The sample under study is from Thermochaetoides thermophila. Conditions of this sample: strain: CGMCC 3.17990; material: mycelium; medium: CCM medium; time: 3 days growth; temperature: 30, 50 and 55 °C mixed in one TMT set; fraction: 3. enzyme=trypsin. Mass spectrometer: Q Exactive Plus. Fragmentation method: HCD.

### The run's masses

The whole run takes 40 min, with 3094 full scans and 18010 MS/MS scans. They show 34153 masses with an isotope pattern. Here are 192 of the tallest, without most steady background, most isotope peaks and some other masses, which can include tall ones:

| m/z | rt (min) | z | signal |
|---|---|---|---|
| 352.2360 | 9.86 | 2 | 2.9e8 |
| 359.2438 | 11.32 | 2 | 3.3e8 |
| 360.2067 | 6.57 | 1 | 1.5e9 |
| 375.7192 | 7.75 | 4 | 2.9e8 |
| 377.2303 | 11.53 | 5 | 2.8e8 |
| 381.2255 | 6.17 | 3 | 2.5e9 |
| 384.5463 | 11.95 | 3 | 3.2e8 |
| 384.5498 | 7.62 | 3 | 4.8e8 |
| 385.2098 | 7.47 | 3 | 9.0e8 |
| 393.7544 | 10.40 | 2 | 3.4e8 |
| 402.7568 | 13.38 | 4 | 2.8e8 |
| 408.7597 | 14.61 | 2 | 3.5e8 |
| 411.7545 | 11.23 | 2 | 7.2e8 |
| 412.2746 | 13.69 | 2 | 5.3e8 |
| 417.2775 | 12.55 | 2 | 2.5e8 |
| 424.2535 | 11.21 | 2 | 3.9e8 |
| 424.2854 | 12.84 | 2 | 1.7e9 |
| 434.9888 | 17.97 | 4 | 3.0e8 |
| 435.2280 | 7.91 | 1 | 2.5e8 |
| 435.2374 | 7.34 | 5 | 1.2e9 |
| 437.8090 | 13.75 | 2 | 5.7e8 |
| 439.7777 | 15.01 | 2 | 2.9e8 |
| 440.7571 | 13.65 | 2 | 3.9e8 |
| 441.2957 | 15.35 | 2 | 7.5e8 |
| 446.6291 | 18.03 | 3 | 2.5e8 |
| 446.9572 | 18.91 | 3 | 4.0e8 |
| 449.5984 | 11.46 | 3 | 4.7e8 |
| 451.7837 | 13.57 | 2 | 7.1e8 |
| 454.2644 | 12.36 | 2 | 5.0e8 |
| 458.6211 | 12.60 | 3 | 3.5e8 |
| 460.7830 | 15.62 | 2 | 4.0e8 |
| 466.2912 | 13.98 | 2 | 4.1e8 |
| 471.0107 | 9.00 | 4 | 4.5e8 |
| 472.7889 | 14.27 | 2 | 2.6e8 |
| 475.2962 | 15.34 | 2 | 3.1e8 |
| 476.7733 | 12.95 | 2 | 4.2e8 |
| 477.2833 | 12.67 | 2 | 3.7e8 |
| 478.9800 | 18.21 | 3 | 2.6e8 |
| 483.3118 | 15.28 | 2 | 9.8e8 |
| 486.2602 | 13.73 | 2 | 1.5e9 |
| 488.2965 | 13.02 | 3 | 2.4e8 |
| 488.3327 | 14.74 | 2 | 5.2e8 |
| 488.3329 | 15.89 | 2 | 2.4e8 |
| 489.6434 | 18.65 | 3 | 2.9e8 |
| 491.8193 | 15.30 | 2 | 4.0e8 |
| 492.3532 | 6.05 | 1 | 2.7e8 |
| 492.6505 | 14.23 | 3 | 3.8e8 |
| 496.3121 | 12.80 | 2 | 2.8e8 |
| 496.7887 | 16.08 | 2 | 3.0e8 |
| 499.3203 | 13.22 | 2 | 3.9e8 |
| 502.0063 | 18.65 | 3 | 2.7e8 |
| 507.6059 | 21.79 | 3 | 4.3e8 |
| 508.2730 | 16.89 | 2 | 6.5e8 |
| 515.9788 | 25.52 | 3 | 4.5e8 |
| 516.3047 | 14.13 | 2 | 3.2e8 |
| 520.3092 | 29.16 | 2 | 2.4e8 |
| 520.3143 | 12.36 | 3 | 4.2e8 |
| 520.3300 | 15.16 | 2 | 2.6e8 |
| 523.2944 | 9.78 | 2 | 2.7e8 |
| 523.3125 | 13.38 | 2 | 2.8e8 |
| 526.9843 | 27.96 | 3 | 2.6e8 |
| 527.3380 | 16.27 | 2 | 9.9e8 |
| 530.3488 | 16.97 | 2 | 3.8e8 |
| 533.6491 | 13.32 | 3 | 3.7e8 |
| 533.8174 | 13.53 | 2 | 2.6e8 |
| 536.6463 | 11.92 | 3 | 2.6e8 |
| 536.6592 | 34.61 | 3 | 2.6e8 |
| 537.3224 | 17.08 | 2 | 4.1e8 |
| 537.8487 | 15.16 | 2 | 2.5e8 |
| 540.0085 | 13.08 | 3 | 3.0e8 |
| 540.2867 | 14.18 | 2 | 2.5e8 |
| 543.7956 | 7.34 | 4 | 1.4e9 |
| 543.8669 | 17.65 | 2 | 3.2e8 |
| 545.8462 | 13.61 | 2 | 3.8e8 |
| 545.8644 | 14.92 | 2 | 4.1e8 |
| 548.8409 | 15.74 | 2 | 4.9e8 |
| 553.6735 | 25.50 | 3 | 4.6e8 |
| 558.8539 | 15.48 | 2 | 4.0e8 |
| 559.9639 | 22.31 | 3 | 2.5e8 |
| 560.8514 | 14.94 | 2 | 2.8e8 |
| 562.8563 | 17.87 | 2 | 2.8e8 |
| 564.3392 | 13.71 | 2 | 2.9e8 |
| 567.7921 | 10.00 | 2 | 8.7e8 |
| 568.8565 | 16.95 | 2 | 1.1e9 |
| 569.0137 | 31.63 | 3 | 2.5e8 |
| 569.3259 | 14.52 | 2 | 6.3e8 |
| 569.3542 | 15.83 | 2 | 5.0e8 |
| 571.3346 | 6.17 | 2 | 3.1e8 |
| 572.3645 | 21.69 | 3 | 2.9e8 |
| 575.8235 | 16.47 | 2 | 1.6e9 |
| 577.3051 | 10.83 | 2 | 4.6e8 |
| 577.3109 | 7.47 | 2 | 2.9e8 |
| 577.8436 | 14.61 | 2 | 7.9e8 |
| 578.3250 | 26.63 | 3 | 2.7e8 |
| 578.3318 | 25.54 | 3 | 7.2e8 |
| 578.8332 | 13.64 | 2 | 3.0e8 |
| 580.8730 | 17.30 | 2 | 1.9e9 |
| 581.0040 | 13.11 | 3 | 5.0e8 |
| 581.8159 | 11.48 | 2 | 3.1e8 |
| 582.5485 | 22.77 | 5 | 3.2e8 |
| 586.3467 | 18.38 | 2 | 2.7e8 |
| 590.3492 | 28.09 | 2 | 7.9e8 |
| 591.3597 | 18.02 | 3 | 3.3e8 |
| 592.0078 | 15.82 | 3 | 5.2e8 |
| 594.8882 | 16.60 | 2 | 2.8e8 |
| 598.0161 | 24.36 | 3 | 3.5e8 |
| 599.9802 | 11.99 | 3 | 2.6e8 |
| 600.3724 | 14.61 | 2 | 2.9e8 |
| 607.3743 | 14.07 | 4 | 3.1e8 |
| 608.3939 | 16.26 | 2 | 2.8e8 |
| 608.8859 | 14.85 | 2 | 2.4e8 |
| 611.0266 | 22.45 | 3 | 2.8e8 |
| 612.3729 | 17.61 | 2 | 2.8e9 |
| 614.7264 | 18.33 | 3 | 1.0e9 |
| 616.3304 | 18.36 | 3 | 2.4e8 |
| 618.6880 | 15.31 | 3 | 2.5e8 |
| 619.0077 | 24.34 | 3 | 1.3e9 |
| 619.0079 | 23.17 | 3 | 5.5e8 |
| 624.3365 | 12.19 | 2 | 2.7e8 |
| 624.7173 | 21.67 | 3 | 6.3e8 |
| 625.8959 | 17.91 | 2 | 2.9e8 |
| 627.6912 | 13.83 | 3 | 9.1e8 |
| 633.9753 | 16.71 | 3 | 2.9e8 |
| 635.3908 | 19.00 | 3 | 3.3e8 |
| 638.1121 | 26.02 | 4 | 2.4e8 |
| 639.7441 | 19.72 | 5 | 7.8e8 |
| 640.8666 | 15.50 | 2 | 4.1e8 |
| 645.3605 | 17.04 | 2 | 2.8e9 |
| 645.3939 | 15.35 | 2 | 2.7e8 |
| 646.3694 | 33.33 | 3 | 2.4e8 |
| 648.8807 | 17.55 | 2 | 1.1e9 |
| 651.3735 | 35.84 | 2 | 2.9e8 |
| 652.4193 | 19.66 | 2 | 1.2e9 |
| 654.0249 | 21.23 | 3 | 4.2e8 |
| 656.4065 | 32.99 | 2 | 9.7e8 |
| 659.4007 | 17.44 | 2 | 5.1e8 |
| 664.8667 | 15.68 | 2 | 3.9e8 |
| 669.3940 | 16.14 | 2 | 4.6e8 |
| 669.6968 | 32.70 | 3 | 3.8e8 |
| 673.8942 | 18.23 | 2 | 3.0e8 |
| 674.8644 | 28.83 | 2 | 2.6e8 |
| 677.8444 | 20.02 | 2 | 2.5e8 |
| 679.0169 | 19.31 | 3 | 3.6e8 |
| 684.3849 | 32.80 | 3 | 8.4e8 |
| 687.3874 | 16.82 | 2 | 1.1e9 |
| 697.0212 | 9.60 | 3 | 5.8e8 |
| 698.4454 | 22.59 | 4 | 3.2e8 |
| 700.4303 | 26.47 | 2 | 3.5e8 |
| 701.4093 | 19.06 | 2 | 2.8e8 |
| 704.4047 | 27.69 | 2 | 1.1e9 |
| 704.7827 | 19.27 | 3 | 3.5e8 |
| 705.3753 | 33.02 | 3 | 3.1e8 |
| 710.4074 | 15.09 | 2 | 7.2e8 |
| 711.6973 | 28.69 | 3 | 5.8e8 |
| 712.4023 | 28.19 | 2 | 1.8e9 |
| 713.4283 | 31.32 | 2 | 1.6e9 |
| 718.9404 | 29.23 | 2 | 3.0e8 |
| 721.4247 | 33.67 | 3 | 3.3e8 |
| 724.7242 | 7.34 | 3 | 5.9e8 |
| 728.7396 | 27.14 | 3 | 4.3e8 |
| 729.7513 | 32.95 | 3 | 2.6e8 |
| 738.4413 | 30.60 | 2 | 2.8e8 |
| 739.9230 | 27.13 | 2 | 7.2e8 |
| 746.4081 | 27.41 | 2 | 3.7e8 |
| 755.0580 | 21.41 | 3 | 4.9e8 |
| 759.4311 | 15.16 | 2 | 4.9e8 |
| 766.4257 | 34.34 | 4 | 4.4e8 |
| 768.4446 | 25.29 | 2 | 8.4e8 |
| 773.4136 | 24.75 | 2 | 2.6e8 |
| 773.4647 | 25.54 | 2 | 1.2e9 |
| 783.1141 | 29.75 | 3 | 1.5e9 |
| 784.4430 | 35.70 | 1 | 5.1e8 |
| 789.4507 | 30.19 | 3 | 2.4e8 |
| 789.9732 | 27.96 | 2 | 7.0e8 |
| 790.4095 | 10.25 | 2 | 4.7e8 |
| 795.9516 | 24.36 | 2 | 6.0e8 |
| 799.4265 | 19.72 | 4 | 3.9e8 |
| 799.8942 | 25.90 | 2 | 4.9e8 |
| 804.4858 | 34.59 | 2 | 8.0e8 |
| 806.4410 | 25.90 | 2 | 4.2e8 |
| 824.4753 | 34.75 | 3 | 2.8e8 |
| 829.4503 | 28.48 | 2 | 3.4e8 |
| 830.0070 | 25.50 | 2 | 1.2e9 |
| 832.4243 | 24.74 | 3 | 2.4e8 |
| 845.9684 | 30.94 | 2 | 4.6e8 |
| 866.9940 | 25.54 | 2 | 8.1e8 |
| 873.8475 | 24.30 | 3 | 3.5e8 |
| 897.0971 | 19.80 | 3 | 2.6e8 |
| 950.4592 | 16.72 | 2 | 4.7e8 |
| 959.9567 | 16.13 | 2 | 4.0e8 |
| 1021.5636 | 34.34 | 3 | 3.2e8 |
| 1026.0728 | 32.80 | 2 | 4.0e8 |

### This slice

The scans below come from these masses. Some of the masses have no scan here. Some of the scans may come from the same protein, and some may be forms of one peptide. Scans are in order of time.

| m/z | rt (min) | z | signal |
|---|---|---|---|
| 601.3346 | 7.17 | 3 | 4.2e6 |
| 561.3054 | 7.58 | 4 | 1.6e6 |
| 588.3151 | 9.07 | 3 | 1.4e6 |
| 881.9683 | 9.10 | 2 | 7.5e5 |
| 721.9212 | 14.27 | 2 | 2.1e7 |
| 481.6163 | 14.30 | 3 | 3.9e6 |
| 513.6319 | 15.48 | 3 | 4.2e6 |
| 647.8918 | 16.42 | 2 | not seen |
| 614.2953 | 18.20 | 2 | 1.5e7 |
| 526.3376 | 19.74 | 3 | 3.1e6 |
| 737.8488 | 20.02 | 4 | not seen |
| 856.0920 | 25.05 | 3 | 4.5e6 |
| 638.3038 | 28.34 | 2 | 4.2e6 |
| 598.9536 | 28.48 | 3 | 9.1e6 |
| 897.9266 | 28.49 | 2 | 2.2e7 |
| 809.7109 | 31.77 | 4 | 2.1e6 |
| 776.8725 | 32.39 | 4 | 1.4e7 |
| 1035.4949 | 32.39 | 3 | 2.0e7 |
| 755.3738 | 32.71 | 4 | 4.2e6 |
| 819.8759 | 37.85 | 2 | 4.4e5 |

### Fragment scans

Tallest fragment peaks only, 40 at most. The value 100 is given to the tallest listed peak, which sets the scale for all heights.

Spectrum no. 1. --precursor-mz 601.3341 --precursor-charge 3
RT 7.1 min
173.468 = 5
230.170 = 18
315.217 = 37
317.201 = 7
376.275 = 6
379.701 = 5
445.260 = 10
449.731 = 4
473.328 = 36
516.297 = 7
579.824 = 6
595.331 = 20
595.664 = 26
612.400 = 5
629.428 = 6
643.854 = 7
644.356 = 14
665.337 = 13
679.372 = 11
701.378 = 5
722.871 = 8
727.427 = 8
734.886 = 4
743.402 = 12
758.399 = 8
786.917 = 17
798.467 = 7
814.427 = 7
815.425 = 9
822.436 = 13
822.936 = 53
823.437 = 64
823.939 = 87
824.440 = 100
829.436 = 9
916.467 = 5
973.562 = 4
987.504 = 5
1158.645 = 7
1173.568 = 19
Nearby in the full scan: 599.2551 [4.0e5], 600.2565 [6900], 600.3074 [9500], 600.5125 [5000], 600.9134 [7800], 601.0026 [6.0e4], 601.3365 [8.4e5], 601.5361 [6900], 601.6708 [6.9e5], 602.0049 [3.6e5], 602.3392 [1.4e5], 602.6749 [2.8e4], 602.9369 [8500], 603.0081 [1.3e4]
Fragment annotation:
230.170	tag ion
315.217	y3²⁺
317.201	b1
376.275	y1
445.260	b2
473.328	y2
516.297	b3
579.824	y10²⁺
595.331	parent-H2O³⁺
595.664	parent-NH3³⁺
612.400	y3-NH3
629.428	y3
643.854	y11²⁺
644.356	b4
665.337	b12²⁺
679.372	y12²⁺
701.378	b5
727.427	y4-NH3
734.886	y13-NH3²⁺
743.402	y13²⁺
758.399	b6
798.467	y5-NH3
829.436	b7
916.467	b8
973.562	y7
987.504	b9
1158.645	y10
1173.568	b11
ID: [+229.1629]-SQAQGGASAADRPK[+229.1629] (high)
From: Serine/threonine-protein kinase RIO1 (CTHT_0021480, G0S3J5, Chaetomium thermophilum)

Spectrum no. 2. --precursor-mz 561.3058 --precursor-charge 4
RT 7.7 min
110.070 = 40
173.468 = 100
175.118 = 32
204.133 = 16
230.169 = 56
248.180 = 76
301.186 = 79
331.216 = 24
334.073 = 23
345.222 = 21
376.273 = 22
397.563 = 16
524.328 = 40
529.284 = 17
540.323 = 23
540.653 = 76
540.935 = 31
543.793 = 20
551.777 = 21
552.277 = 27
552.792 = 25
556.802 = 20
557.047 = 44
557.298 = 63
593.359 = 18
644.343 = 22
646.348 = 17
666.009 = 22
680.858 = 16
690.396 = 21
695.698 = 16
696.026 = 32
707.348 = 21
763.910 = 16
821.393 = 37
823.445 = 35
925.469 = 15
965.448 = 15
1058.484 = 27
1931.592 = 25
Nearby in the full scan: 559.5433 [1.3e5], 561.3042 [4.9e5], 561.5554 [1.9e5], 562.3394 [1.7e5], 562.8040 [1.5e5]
Fragment annotation:
110.070	H immonium
230.169	tag ion
331.216	a1
376.273	y1
524.328	y5²⁺
556.802	parent-H2O⁴⁺
557.047	parent-NH3⁴⁺
557.298	parent-NH3⁴⁺ 13C
644.343	b4
690.396	y4
925.469	b13-NH3²⁺
1058.484	b8
ID: [+229.1629]-EGVENGENHK[+229.1629]EGQK[+229.1629] (fairly high)
From: Uncharacterized protein (CTHT_0060540, G0SF23, Chaetomium thermophilum)

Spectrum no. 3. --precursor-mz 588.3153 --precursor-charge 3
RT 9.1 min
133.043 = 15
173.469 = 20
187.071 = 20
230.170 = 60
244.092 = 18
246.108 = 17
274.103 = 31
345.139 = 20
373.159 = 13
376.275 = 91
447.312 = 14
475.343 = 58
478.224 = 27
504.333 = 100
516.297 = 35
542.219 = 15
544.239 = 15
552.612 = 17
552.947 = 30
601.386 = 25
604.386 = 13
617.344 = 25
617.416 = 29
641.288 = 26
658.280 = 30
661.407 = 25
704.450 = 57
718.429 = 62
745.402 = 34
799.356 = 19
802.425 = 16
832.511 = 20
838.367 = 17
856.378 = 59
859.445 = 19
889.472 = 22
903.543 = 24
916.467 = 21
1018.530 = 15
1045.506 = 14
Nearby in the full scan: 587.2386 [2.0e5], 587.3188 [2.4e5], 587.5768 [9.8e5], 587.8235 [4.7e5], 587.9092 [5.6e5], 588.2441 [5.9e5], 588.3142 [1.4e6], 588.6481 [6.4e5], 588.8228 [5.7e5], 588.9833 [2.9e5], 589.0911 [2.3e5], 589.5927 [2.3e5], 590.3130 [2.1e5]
Fragment annotation:
230.170	tag ion
244.092	internal-GGE
376.275	y1
475.343	y2
516.297	b3
604.386	y3
617.344	b4
661.407	y4
718.429	y5
745.402	b5
802.425	b6
859.445	b7
916.467	b8
1018.530	y9
1045.506	b9
ID: [+229.1629]-TGQTQGGGEGGEVK[+229.1629] (high)
From: NECAP PHear domain-containing protein (CTHT_0030630, G0S443, Chaetomium thermophilum)

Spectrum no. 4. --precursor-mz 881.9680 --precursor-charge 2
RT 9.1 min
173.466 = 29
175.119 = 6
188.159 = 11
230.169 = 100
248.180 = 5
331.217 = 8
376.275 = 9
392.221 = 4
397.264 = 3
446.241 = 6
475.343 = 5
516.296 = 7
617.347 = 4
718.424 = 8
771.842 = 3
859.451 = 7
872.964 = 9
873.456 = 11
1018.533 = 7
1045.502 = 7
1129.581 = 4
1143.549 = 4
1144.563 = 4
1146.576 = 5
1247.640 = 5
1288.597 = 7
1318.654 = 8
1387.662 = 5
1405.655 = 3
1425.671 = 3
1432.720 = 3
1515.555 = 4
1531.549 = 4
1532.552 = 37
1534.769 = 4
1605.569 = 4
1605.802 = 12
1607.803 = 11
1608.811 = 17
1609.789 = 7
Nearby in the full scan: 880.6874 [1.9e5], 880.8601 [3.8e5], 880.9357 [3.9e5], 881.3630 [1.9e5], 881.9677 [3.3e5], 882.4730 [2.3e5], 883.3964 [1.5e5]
The same neutral mass as scan 3, in a different charge state and at about the same time. Shared peaks include scan 3's b3, b4, b7, b9, y1, y2, y5 and y9.
Fragment annotation:
230.169	tag ion
331.217	b1
376.275	y1
475.343	y2
516.296	b3
617.347	b4
718.424	y5
859.451	b7
872.964	parent-H2O²⁺
873.456	parent-NH3²⁺
1018.533	y9
1045.502	b9
1247.640	y11
1288.597	b12
1387.662	b13
1432.720	y13
ID: [+229.1629]-TGQTQGGGEGGEVK[+229.1629] (high)
From: NECAP PHear domain-containing protein (CTHT_0030630, G0S443, Chaetomium thermophilum)

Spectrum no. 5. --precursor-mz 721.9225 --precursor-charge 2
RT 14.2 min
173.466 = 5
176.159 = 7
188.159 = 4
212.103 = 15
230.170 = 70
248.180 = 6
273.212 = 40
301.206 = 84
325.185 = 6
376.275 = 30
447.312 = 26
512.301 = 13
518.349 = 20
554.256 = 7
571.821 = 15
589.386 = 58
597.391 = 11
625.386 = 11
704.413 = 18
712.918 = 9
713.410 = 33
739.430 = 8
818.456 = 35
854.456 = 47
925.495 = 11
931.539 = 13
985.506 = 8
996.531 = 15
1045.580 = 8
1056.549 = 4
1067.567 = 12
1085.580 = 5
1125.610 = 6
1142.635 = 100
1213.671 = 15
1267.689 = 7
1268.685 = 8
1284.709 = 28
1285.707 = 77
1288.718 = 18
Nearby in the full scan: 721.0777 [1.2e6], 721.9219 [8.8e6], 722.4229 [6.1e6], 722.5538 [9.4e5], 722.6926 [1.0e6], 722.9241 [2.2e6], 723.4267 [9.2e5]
Fragment annotation:
212.103	internal-PN
230.170	tag ion
273.212	a1
301.206	b1
325.185	internal-PNI
376.275	y1
447.312	y2
512.301	b3
518.349	y3
554.256	internal-PNIND
571.821	y9²⁺
589.386	y4
597.391	a4
625.386	b4
704.413	y5
712.918	parent-H2O²⁺
713.410	parent-NH3²⁺
739.430	b5
818.456	y6
854.456	b6
925.495	b7
931.539	y7
996.531	b8
1045.580	y8
1067.567	b9
1125.610	y9-NH3
1142.635	y9
ID: [+229.1629]-APNINDAAAK[+229.1629] (high)
From: Putative pyridoxal phosphate binding protein (CTHT_0003130, G0RZJ0, Chaetomium thermophilum)

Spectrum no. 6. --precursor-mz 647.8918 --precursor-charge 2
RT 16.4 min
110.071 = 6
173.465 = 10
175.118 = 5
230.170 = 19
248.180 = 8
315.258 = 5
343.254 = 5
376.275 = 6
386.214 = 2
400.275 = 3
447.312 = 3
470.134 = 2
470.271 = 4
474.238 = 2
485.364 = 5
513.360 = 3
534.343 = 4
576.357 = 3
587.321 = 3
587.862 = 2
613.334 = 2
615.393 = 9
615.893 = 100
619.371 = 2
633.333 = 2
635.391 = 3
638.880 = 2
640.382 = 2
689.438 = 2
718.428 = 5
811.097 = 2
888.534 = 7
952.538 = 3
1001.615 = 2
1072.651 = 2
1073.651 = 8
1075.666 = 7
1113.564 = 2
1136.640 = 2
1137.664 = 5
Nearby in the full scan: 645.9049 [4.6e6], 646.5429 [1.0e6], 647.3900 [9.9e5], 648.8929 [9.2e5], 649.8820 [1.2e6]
Fragment annotation:
230.170	tag ion
315.258	a1
343.254	b1
376.275	y1
400.275	b2
447.312	y2
485.364	a3
513.360	b3
534.343	y3
615.893	parent-CH4SO²⁺
635.391	y4
718.428	y5-CH4SO
888.534	y7-CH4SO
952.538	y7
ID: [+229.1629]-IGIM[+15.9949]TSAK[+229.1629] (high)
From: Uncharacterized protein (CTHT_0060540, G0SF23, Chaetomium thermophilum)

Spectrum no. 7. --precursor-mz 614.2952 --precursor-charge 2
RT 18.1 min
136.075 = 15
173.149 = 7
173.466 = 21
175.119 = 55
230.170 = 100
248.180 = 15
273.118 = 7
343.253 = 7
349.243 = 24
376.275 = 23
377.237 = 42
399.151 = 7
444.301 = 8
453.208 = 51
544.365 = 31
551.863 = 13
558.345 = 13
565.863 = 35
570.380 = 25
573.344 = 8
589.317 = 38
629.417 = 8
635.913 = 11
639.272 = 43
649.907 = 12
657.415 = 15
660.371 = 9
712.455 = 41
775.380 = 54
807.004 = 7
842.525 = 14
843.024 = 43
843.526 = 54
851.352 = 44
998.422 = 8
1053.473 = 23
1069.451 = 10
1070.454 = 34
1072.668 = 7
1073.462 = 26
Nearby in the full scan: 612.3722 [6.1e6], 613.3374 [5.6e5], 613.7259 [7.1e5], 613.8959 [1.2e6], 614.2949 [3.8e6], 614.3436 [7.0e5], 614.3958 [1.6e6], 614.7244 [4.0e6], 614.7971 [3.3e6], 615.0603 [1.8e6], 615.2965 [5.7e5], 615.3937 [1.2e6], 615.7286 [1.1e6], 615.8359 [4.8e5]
Fragment annotation:
136.075	Y immonium
175.119	y1
230.170	tag ion
273.118	y2-NH3
349.243	a1
377.237	b1
399.151	internal-PDAD
453.208	y3
589.317	b3
639.272	y5
775.380	b5
851.352	y7
1053.473	b7
ID: [+229.1629]-FPDADYDR (fairly high)
From: MARVEL domain-containing protein (CTHT_0029210, G0S833, Chaetomium thermophilum)
Likely co-fragmented peptide: [+229.1629]-TLESLK[+229.1629]PAPAK[+229.1629] (3+), giving y1 376.275, b2 444.301, y3 544.365, b3 573.344, b4 660.371, y5 712.455

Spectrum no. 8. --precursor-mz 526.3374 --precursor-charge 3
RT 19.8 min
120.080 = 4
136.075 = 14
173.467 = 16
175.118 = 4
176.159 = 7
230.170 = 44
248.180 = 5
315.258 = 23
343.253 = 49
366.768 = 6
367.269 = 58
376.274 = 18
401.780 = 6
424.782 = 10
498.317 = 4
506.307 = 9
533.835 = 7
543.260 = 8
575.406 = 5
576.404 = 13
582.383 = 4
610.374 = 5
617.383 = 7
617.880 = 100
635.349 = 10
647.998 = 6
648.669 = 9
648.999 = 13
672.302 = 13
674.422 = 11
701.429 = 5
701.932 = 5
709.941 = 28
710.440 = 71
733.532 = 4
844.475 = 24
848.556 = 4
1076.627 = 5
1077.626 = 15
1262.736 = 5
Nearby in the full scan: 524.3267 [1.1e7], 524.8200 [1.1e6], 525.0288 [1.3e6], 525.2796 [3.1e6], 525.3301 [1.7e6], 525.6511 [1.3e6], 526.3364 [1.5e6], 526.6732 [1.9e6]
Fragment annotation:
120.080	F immonium
230.170	tag ion
315.258	a1
343.253	b1
367.269	y2²⁺
376.274	y1
424.782	y3²⁺
498.317	y4²⁺
533.835	y5²⁺
582.383	b4
617.880	y7²⁺
733.532	y2
844.475	b6
848.556	y3
ID: [+229.1629]-LPAAFN[+0.9840]K[+229.1629]K[+229.1629] (high)
From: Putative pyridoxal phosphate binding protein (CTHT_0003130, G0RZJ0, Chaetomium thermophilum)

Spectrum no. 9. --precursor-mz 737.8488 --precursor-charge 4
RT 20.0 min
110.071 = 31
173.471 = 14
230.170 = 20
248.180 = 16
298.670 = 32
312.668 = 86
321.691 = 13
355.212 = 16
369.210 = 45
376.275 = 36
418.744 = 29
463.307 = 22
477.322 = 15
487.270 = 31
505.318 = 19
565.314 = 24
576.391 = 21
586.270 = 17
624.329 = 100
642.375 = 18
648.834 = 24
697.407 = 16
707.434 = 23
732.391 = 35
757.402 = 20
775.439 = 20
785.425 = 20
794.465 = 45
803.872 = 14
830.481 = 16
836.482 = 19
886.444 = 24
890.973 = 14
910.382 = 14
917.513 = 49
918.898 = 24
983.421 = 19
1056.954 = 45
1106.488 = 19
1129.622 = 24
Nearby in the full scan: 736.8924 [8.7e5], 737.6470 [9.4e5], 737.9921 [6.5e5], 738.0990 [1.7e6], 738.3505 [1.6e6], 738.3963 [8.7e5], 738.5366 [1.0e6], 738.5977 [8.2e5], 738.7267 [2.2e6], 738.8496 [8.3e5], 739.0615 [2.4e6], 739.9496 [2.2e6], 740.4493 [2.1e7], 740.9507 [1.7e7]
Fragment annotation:
110.071	H immonium
230.170	tag ion
312.668	b3²⁺
369.210	b4²⁺
376.275	y1
418.744	b5²⁺
463.307	y2
487.270	b2
565.314	y8²⁺
576.391	y3
624.329	b3
707.434	y4
794.465	y5
803.872	y12²⁺
836.482	b5
910.382	b13²⁺
918.898	y14²⁺
983.421	y15²⁺
1056.954	y16²⁺
1106.488	y17²⁺
1129.622	y8
ID: [+229.1629]-EQHIVFEDDDC[+57.0215]SDPTHSMLSK[+229.1629] (high)
From: Uncharacterized protein (CTHT_0060540, G0SF23, Chaetomium thermophilum)
Likely co-fragmented peptide: [+229.1629]-ELISSASPEALEDHEK[+229.1629] (3+), giving y2 505.318, y3 642.375, y4 757.402, b6 830.481, y5 886.444, b7 917.513

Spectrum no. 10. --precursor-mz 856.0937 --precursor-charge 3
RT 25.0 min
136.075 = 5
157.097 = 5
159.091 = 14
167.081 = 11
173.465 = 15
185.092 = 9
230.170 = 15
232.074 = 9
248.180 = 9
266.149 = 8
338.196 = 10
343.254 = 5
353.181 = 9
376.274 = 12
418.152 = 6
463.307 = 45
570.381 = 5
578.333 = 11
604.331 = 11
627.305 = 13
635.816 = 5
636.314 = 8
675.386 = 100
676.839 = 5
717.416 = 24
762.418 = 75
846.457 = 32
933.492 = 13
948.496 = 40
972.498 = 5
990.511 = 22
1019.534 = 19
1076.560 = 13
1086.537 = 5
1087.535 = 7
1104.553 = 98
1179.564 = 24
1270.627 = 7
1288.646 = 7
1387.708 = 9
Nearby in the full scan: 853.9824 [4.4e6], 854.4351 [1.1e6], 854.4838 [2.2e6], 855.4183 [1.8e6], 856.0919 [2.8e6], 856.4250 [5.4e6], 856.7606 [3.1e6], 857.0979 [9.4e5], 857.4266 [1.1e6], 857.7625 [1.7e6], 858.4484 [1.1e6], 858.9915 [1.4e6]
Fragment annotation:
157.097	internal-PS-CO
159.091	W immonium
167.081	internal-PS-H2O
185.092	internal-PS
230.170	tag ion
232.074	internal-C[+57.0215]A
338.196	y4²⁺
343.254	b1
376.274	y1
418.152	internal-C[+57.0215]AW
463.307	y2
578.333	y3
604.331	b3
675.386	y4
717.416	b4
762.418	y5
846.457	b5
933.492	b6
948.496	y6
972.498	b7-H2O
990.511	b7
1019.534	y7
1076.560	a8
1086.537	b8-H2O
1087.535	b8-NH3
1104.553	b8
1179.564	y8
1270.627	b10-H2O
1288.646	b10
1387.708	b11
ID: [+229.1629]-IC[+57.0215]TIESGNPSVC[+57.0215]AWSPDSK[+229.1629] (high)
From: Eukaryotic translation initiation factor 2A (CTHT_0017410, G0S2J1, Chaetomium thermophilum)

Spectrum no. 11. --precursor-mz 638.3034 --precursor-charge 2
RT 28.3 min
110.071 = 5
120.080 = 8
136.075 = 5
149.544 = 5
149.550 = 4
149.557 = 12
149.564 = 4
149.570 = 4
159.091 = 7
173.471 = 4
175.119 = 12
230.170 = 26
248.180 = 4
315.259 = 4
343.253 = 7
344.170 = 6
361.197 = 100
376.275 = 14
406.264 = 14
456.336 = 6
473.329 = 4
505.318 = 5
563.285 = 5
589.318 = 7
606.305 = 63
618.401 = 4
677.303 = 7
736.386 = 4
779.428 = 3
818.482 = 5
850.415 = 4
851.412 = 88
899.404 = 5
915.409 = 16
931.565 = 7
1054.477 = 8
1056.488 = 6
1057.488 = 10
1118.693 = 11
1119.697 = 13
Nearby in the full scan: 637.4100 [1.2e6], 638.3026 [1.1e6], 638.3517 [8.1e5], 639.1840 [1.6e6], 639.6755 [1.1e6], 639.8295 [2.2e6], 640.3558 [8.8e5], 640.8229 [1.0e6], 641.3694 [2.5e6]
Fragment annotation:
120.080	F immonium
159.091	W immonium
175.119	y1
230.170	tag ion
344.170	y2-NH3
361.197	y2
589.318	b3-CH4SO
606.305	parent-CH4SO²⁺
736.386	b4-CH4SO
851.412	b5-CH4SO
899.404	y6
915.409	b5
ID: [+229.1629]-M[+15.9949]FEFDWR (high)
From: Translocation protein (Sec66)-like protein (CTHT_0009430, G0S0B5, Chaetomium thermophilum)

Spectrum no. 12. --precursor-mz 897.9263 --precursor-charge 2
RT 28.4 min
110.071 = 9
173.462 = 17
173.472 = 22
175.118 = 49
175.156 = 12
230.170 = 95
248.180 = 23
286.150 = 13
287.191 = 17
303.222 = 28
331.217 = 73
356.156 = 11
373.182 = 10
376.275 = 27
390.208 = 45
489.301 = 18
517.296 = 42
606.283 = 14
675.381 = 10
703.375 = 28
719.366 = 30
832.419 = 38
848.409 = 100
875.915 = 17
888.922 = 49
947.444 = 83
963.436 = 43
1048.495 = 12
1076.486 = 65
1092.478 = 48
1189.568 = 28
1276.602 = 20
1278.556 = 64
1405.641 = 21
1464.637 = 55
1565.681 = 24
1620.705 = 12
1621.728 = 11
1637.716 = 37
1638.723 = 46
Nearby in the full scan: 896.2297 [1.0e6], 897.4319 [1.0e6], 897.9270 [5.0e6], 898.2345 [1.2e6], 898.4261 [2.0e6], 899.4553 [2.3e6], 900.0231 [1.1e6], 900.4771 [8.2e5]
Fragment annotation:
175.118	y1
230.170	tag ion
286.150	y2-NH3
303.222	a1
331.217	b1
373.182	y3-NH3
390.208	y3
489.301	a2
517.296	b2
606.283	y5
675.381	a3
703.375	b3
719.366	y6
832.419	b4
848.409	y7
888.922	parent-H2O²⁺
947.444	b5
963.436	y8
1048.495	a6
1076.486	b6
1092.478	y9
1189.568	b7
1276.602	b8
1278.556	y10
1405.641	b9
1464.637	y11
ID: [+229.1629]-TWWEDELSESQR (high)
From: Uncharacterized protein (CTHT_0060540, G0SF23, Chaetomium thermophilum)

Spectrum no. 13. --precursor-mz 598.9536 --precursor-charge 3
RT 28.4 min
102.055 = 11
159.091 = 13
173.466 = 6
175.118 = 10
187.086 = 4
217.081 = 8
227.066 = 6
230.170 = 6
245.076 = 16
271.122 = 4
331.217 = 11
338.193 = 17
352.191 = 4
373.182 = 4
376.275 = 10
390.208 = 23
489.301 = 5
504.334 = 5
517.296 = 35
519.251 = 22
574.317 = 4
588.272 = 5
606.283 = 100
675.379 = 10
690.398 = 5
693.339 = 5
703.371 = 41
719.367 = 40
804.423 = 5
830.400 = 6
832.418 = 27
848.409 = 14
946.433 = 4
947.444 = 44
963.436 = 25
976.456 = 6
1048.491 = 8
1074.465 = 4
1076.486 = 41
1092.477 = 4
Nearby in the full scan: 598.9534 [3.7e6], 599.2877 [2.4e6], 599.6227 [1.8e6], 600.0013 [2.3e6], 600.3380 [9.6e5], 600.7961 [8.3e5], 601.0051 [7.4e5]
The same neutral mass as scan 12, at another charge and at about the same time. Shared peaks include scan 12's b6, y1, y3, y5, y6, y7, y8 and y9.
Fragment annotation:
102.055	E immonium
159.091	W immonium
175.118	y1
217.081	internal-SE
227.066	internal-ED-H2O
230.170	tag ion
245.076	internal-ED
331.217	b1
373.182	y3-NH3
390.208	y3
489.301	a2
517.296	b2
519.251	y4
588.272	y5-H2O
606.283	y5
675.379	a3
703.371	b3
719.367	y6
804.423	a4
830.400	y7-H2O
832.418	b4
848.409	y7
947.444	b5
963.436	y8
1048.491	a6
1074.465	y9-H2O
1076.486	b6
1092.477	y9
ID: [+229.1629]-TWWEDELSESQR (high)
From: Uncharacterized protein (CTHT_0060540, G0SF23, Chaetomium thermophilum)

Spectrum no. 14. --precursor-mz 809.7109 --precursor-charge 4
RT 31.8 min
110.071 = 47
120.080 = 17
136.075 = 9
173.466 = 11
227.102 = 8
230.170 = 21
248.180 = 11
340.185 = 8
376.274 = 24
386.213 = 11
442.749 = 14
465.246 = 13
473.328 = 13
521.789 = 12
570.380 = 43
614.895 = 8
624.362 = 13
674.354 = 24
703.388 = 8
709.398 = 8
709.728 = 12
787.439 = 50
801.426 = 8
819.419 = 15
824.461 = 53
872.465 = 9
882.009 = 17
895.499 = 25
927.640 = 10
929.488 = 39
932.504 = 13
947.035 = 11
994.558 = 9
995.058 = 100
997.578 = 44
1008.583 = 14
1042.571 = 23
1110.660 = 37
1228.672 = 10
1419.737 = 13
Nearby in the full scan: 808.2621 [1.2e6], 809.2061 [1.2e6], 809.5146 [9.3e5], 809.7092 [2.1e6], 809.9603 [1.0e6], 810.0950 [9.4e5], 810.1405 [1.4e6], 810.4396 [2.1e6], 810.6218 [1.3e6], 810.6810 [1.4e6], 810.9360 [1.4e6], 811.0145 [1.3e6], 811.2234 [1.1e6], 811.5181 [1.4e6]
Fragment annotation:
110.071	H immonium
136.075	Y immonium
227.102	internal-PE
230.170	tag ion
340.185	internal-ELP
376.274	y1
473.328	y2
570.380	y3
614.895	y7²⁺
624.362	b9²⁺
674.354	b4
709.398	y14³⁺
709.728	y14³⁺ 13C
787.439	b5
882.009	y11²⁺
927.640	y4
995.058	y13²⁺
997.578	b7
1110.660	b8
ID: [+229.1629]-ESVELPLLHPELYEEMGIK[+229.1629]PPK[+229.1629] (high)
From: 26S proteasome regulatory subunit 4 homolog (CTHT_0068820, G0SH60, Chaetomium thermophilum)

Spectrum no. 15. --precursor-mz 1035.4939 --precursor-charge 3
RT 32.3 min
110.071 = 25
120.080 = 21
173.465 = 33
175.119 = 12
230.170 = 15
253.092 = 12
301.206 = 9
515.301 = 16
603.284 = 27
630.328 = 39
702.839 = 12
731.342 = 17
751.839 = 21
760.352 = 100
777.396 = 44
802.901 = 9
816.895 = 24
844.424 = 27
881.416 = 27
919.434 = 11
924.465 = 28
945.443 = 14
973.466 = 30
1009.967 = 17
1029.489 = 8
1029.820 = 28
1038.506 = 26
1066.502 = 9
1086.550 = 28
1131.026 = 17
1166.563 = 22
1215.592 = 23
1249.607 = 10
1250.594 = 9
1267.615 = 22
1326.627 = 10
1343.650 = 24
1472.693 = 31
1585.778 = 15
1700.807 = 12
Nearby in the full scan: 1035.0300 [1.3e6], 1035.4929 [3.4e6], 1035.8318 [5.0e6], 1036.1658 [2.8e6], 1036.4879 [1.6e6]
Fragment annotation:
110.071	H immonium
120.080	F immonium
175.119	y1
230.170	tag ion
253.092	internal-HD
301.206	b1
515.301	b3
603.284	y5
630.328	b4
702.839	b10²⁺
731.342	y6
751.839	b11-NH3²⁺
760.352	b11²⁺
777.396	b5
816.895	b12²⁺
844.424	y7
881.416	b13²⁺
919.434	y15²⁺
924.465	b6
945.443	b14²⁺
973.466	y8
1009.967	b15²⁺
1029.489	parent-H2O³⁺
1029.820	parent-NH3³⁺
1038.506	b7
1066.502	b16²⁺
1086.550	y9
1131.026	b17²⁺
1166.563	b8
1215.592	y10
1249.607	b9-H2O
1250.594	b9-NH3
1267.615	b9
1326.627	y11-NH3
1343.650	y11
1472.693	y12
1585.778	y13
1700.807	y14
ID: [+229.1629]-AVDDFFNQTHDIEQELELQGQNER (high)
From: G domain-containing protein (CTHT_0071850, G0SFR6, Chaetomium thermophilum)

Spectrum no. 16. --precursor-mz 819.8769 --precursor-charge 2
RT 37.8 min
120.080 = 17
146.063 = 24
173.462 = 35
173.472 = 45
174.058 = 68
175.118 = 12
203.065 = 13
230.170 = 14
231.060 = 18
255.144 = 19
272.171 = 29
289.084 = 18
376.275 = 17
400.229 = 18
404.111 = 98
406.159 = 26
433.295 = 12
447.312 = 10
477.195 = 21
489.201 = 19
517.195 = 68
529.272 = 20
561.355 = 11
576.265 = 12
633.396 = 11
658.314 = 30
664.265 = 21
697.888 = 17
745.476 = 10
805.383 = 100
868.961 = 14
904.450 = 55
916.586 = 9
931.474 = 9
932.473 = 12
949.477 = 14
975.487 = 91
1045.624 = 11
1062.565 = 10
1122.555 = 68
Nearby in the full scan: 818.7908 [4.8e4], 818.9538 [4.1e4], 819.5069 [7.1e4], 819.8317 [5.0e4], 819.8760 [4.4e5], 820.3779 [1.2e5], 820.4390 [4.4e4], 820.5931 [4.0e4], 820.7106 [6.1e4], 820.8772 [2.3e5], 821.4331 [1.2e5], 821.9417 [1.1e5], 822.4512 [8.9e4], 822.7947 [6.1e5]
Fragment annotation:
120.080	F immonium
146.063	a1
174.058	b1
175.118	y1
203.065	internal-DD-CO
231.060	internal-DD
255.144	y2-NH3
272.171	y2
289.084	b2
400.229	y3
404.111	b3
406.159	internal-FEE
489.201	a4
517.195	b4
529.272	y4
658.314	y5
664.265	b5
805.383	y6
904.450	y7
975.487	y8
1122.555	y9
ID: [+42.0106]-MDDLFAVFEEQPR (high)
From: ATP dependent RNA helicase (Dob1)-like protein (CTHT_0001850, G0RZ64, Chaetomium thermophilum)

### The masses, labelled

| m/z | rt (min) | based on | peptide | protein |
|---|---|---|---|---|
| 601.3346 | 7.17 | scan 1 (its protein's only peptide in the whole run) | [+229.1629]-SQAQGGASAADRPK[+229.1629] | CTHT_0021480 (rests on one peptide) |
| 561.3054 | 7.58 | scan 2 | [+229.1629]-EGVENGENHK[+229.1629]EGQK[+229.1629] | Uncharacterized protein (G0SF23) |
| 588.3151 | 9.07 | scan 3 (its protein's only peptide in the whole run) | [+229.1629]-TGQTQGGGEGGEVK[+229.1629] | NECAP PHear domain-containing protein (G0S443) (rests on one peptide) |
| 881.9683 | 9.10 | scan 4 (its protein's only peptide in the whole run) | [+229.1629]-TGQTQGGGEGGEVK[+229.1629] | NECAP PHear domain-containing protein (G0S443) (rests on one peptide) |
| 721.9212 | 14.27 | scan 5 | [+229.1629]-APNINDAAAK[+229.1629] | Putative pyridoxal phosphate binding protein (G0RZJ0) |
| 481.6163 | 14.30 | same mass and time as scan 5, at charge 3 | [+229.1629]-APNINDAAAK[+229.1629] | Putative pyridoxal phosphate binding protein (G0RZJ0) |
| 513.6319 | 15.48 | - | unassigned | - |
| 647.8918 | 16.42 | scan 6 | [+229.1629]-IGIM[+15.9949]TSAK[+229.1629] | Uncharacterized protein (G0SF23) |
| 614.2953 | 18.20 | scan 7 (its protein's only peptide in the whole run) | [+229.1629]-FPDADYDR | MARVEL domain-containing protein (G0S833) (rests on one peptide) |
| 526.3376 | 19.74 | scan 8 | [+229.1629]-LPAAFN[+0.9840]K[+229.1629]K[+229.1629] | Putative pyridoxal phosphate binding protein (G0RZJ0) |
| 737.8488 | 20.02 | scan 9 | [+229.1629]-EQHIVFEDDDC[+57.0215]SDPTHSMLSK[+229.1629] | Uncharacterized protein (G0SF23) |
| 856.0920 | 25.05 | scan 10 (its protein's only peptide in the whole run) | [+229.1629]-IC[+57.0215]TIESGNPSVC[+57.0215]AWSPDSK[+229.1629] | Eukaryotic translation initiation factor 2A (G0S2J1) (rests on one peptide) |
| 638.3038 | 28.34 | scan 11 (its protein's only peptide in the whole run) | [+229.1629]-M[+15.9949]FEFDWR | Translocation protein (Sec66)-like protein (G0S0B5) (rests on one peptide) |
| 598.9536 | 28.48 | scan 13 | [+229.1629]-TWWEDELSESQR | Uncharacterized protein (G0SF23) |
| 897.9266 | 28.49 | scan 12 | [+229.1629]-TWWEDELSESQR | Uncharacterized protein (G0SF23) |
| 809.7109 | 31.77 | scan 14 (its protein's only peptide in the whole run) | [+229.1629]-ESVELPLLHPELYEEMGIK[+229.1629]PPK[+229.1629] | 26S proteasome regulatory subunit 4 homolog (G0SH60) (rests on one peptide) |
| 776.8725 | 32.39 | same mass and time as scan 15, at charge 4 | [+229.1629]-AVDDFFNQTHDIEQELELQGQNER | G domain-containing protein (G0SFR6) |
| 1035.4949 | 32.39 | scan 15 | [+229.1629]-AVDDFFNQTHDIEQELELQGQNER | G domain-containing protein (G0SFR6) |
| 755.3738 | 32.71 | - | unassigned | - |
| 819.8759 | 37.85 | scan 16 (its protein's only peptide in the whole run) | [+42.0106]-MDDLFAVFEEQPR | ATP dependent RNA helicase (Dob1)-like protein (G0RZ64) (rests on one peptide) |

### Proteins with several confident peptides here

- Scans 2, 6, 9, 12 and 13: 4 peptides of Uncharacterized protein (CTHT_0060540, G0SF23, Chaetomium thermophilum). These scans cover residues 181-188, 444-464, 539-550 and 560-573 of its 799 residues.
- Scans 5 and 8: 2 peptides of Putative pyridoxal phosphate binding protein (CTHT_0003130, G0RZJ0, Chaetomium thermophilum). These scans cover residues 2-19 of its 420 residues.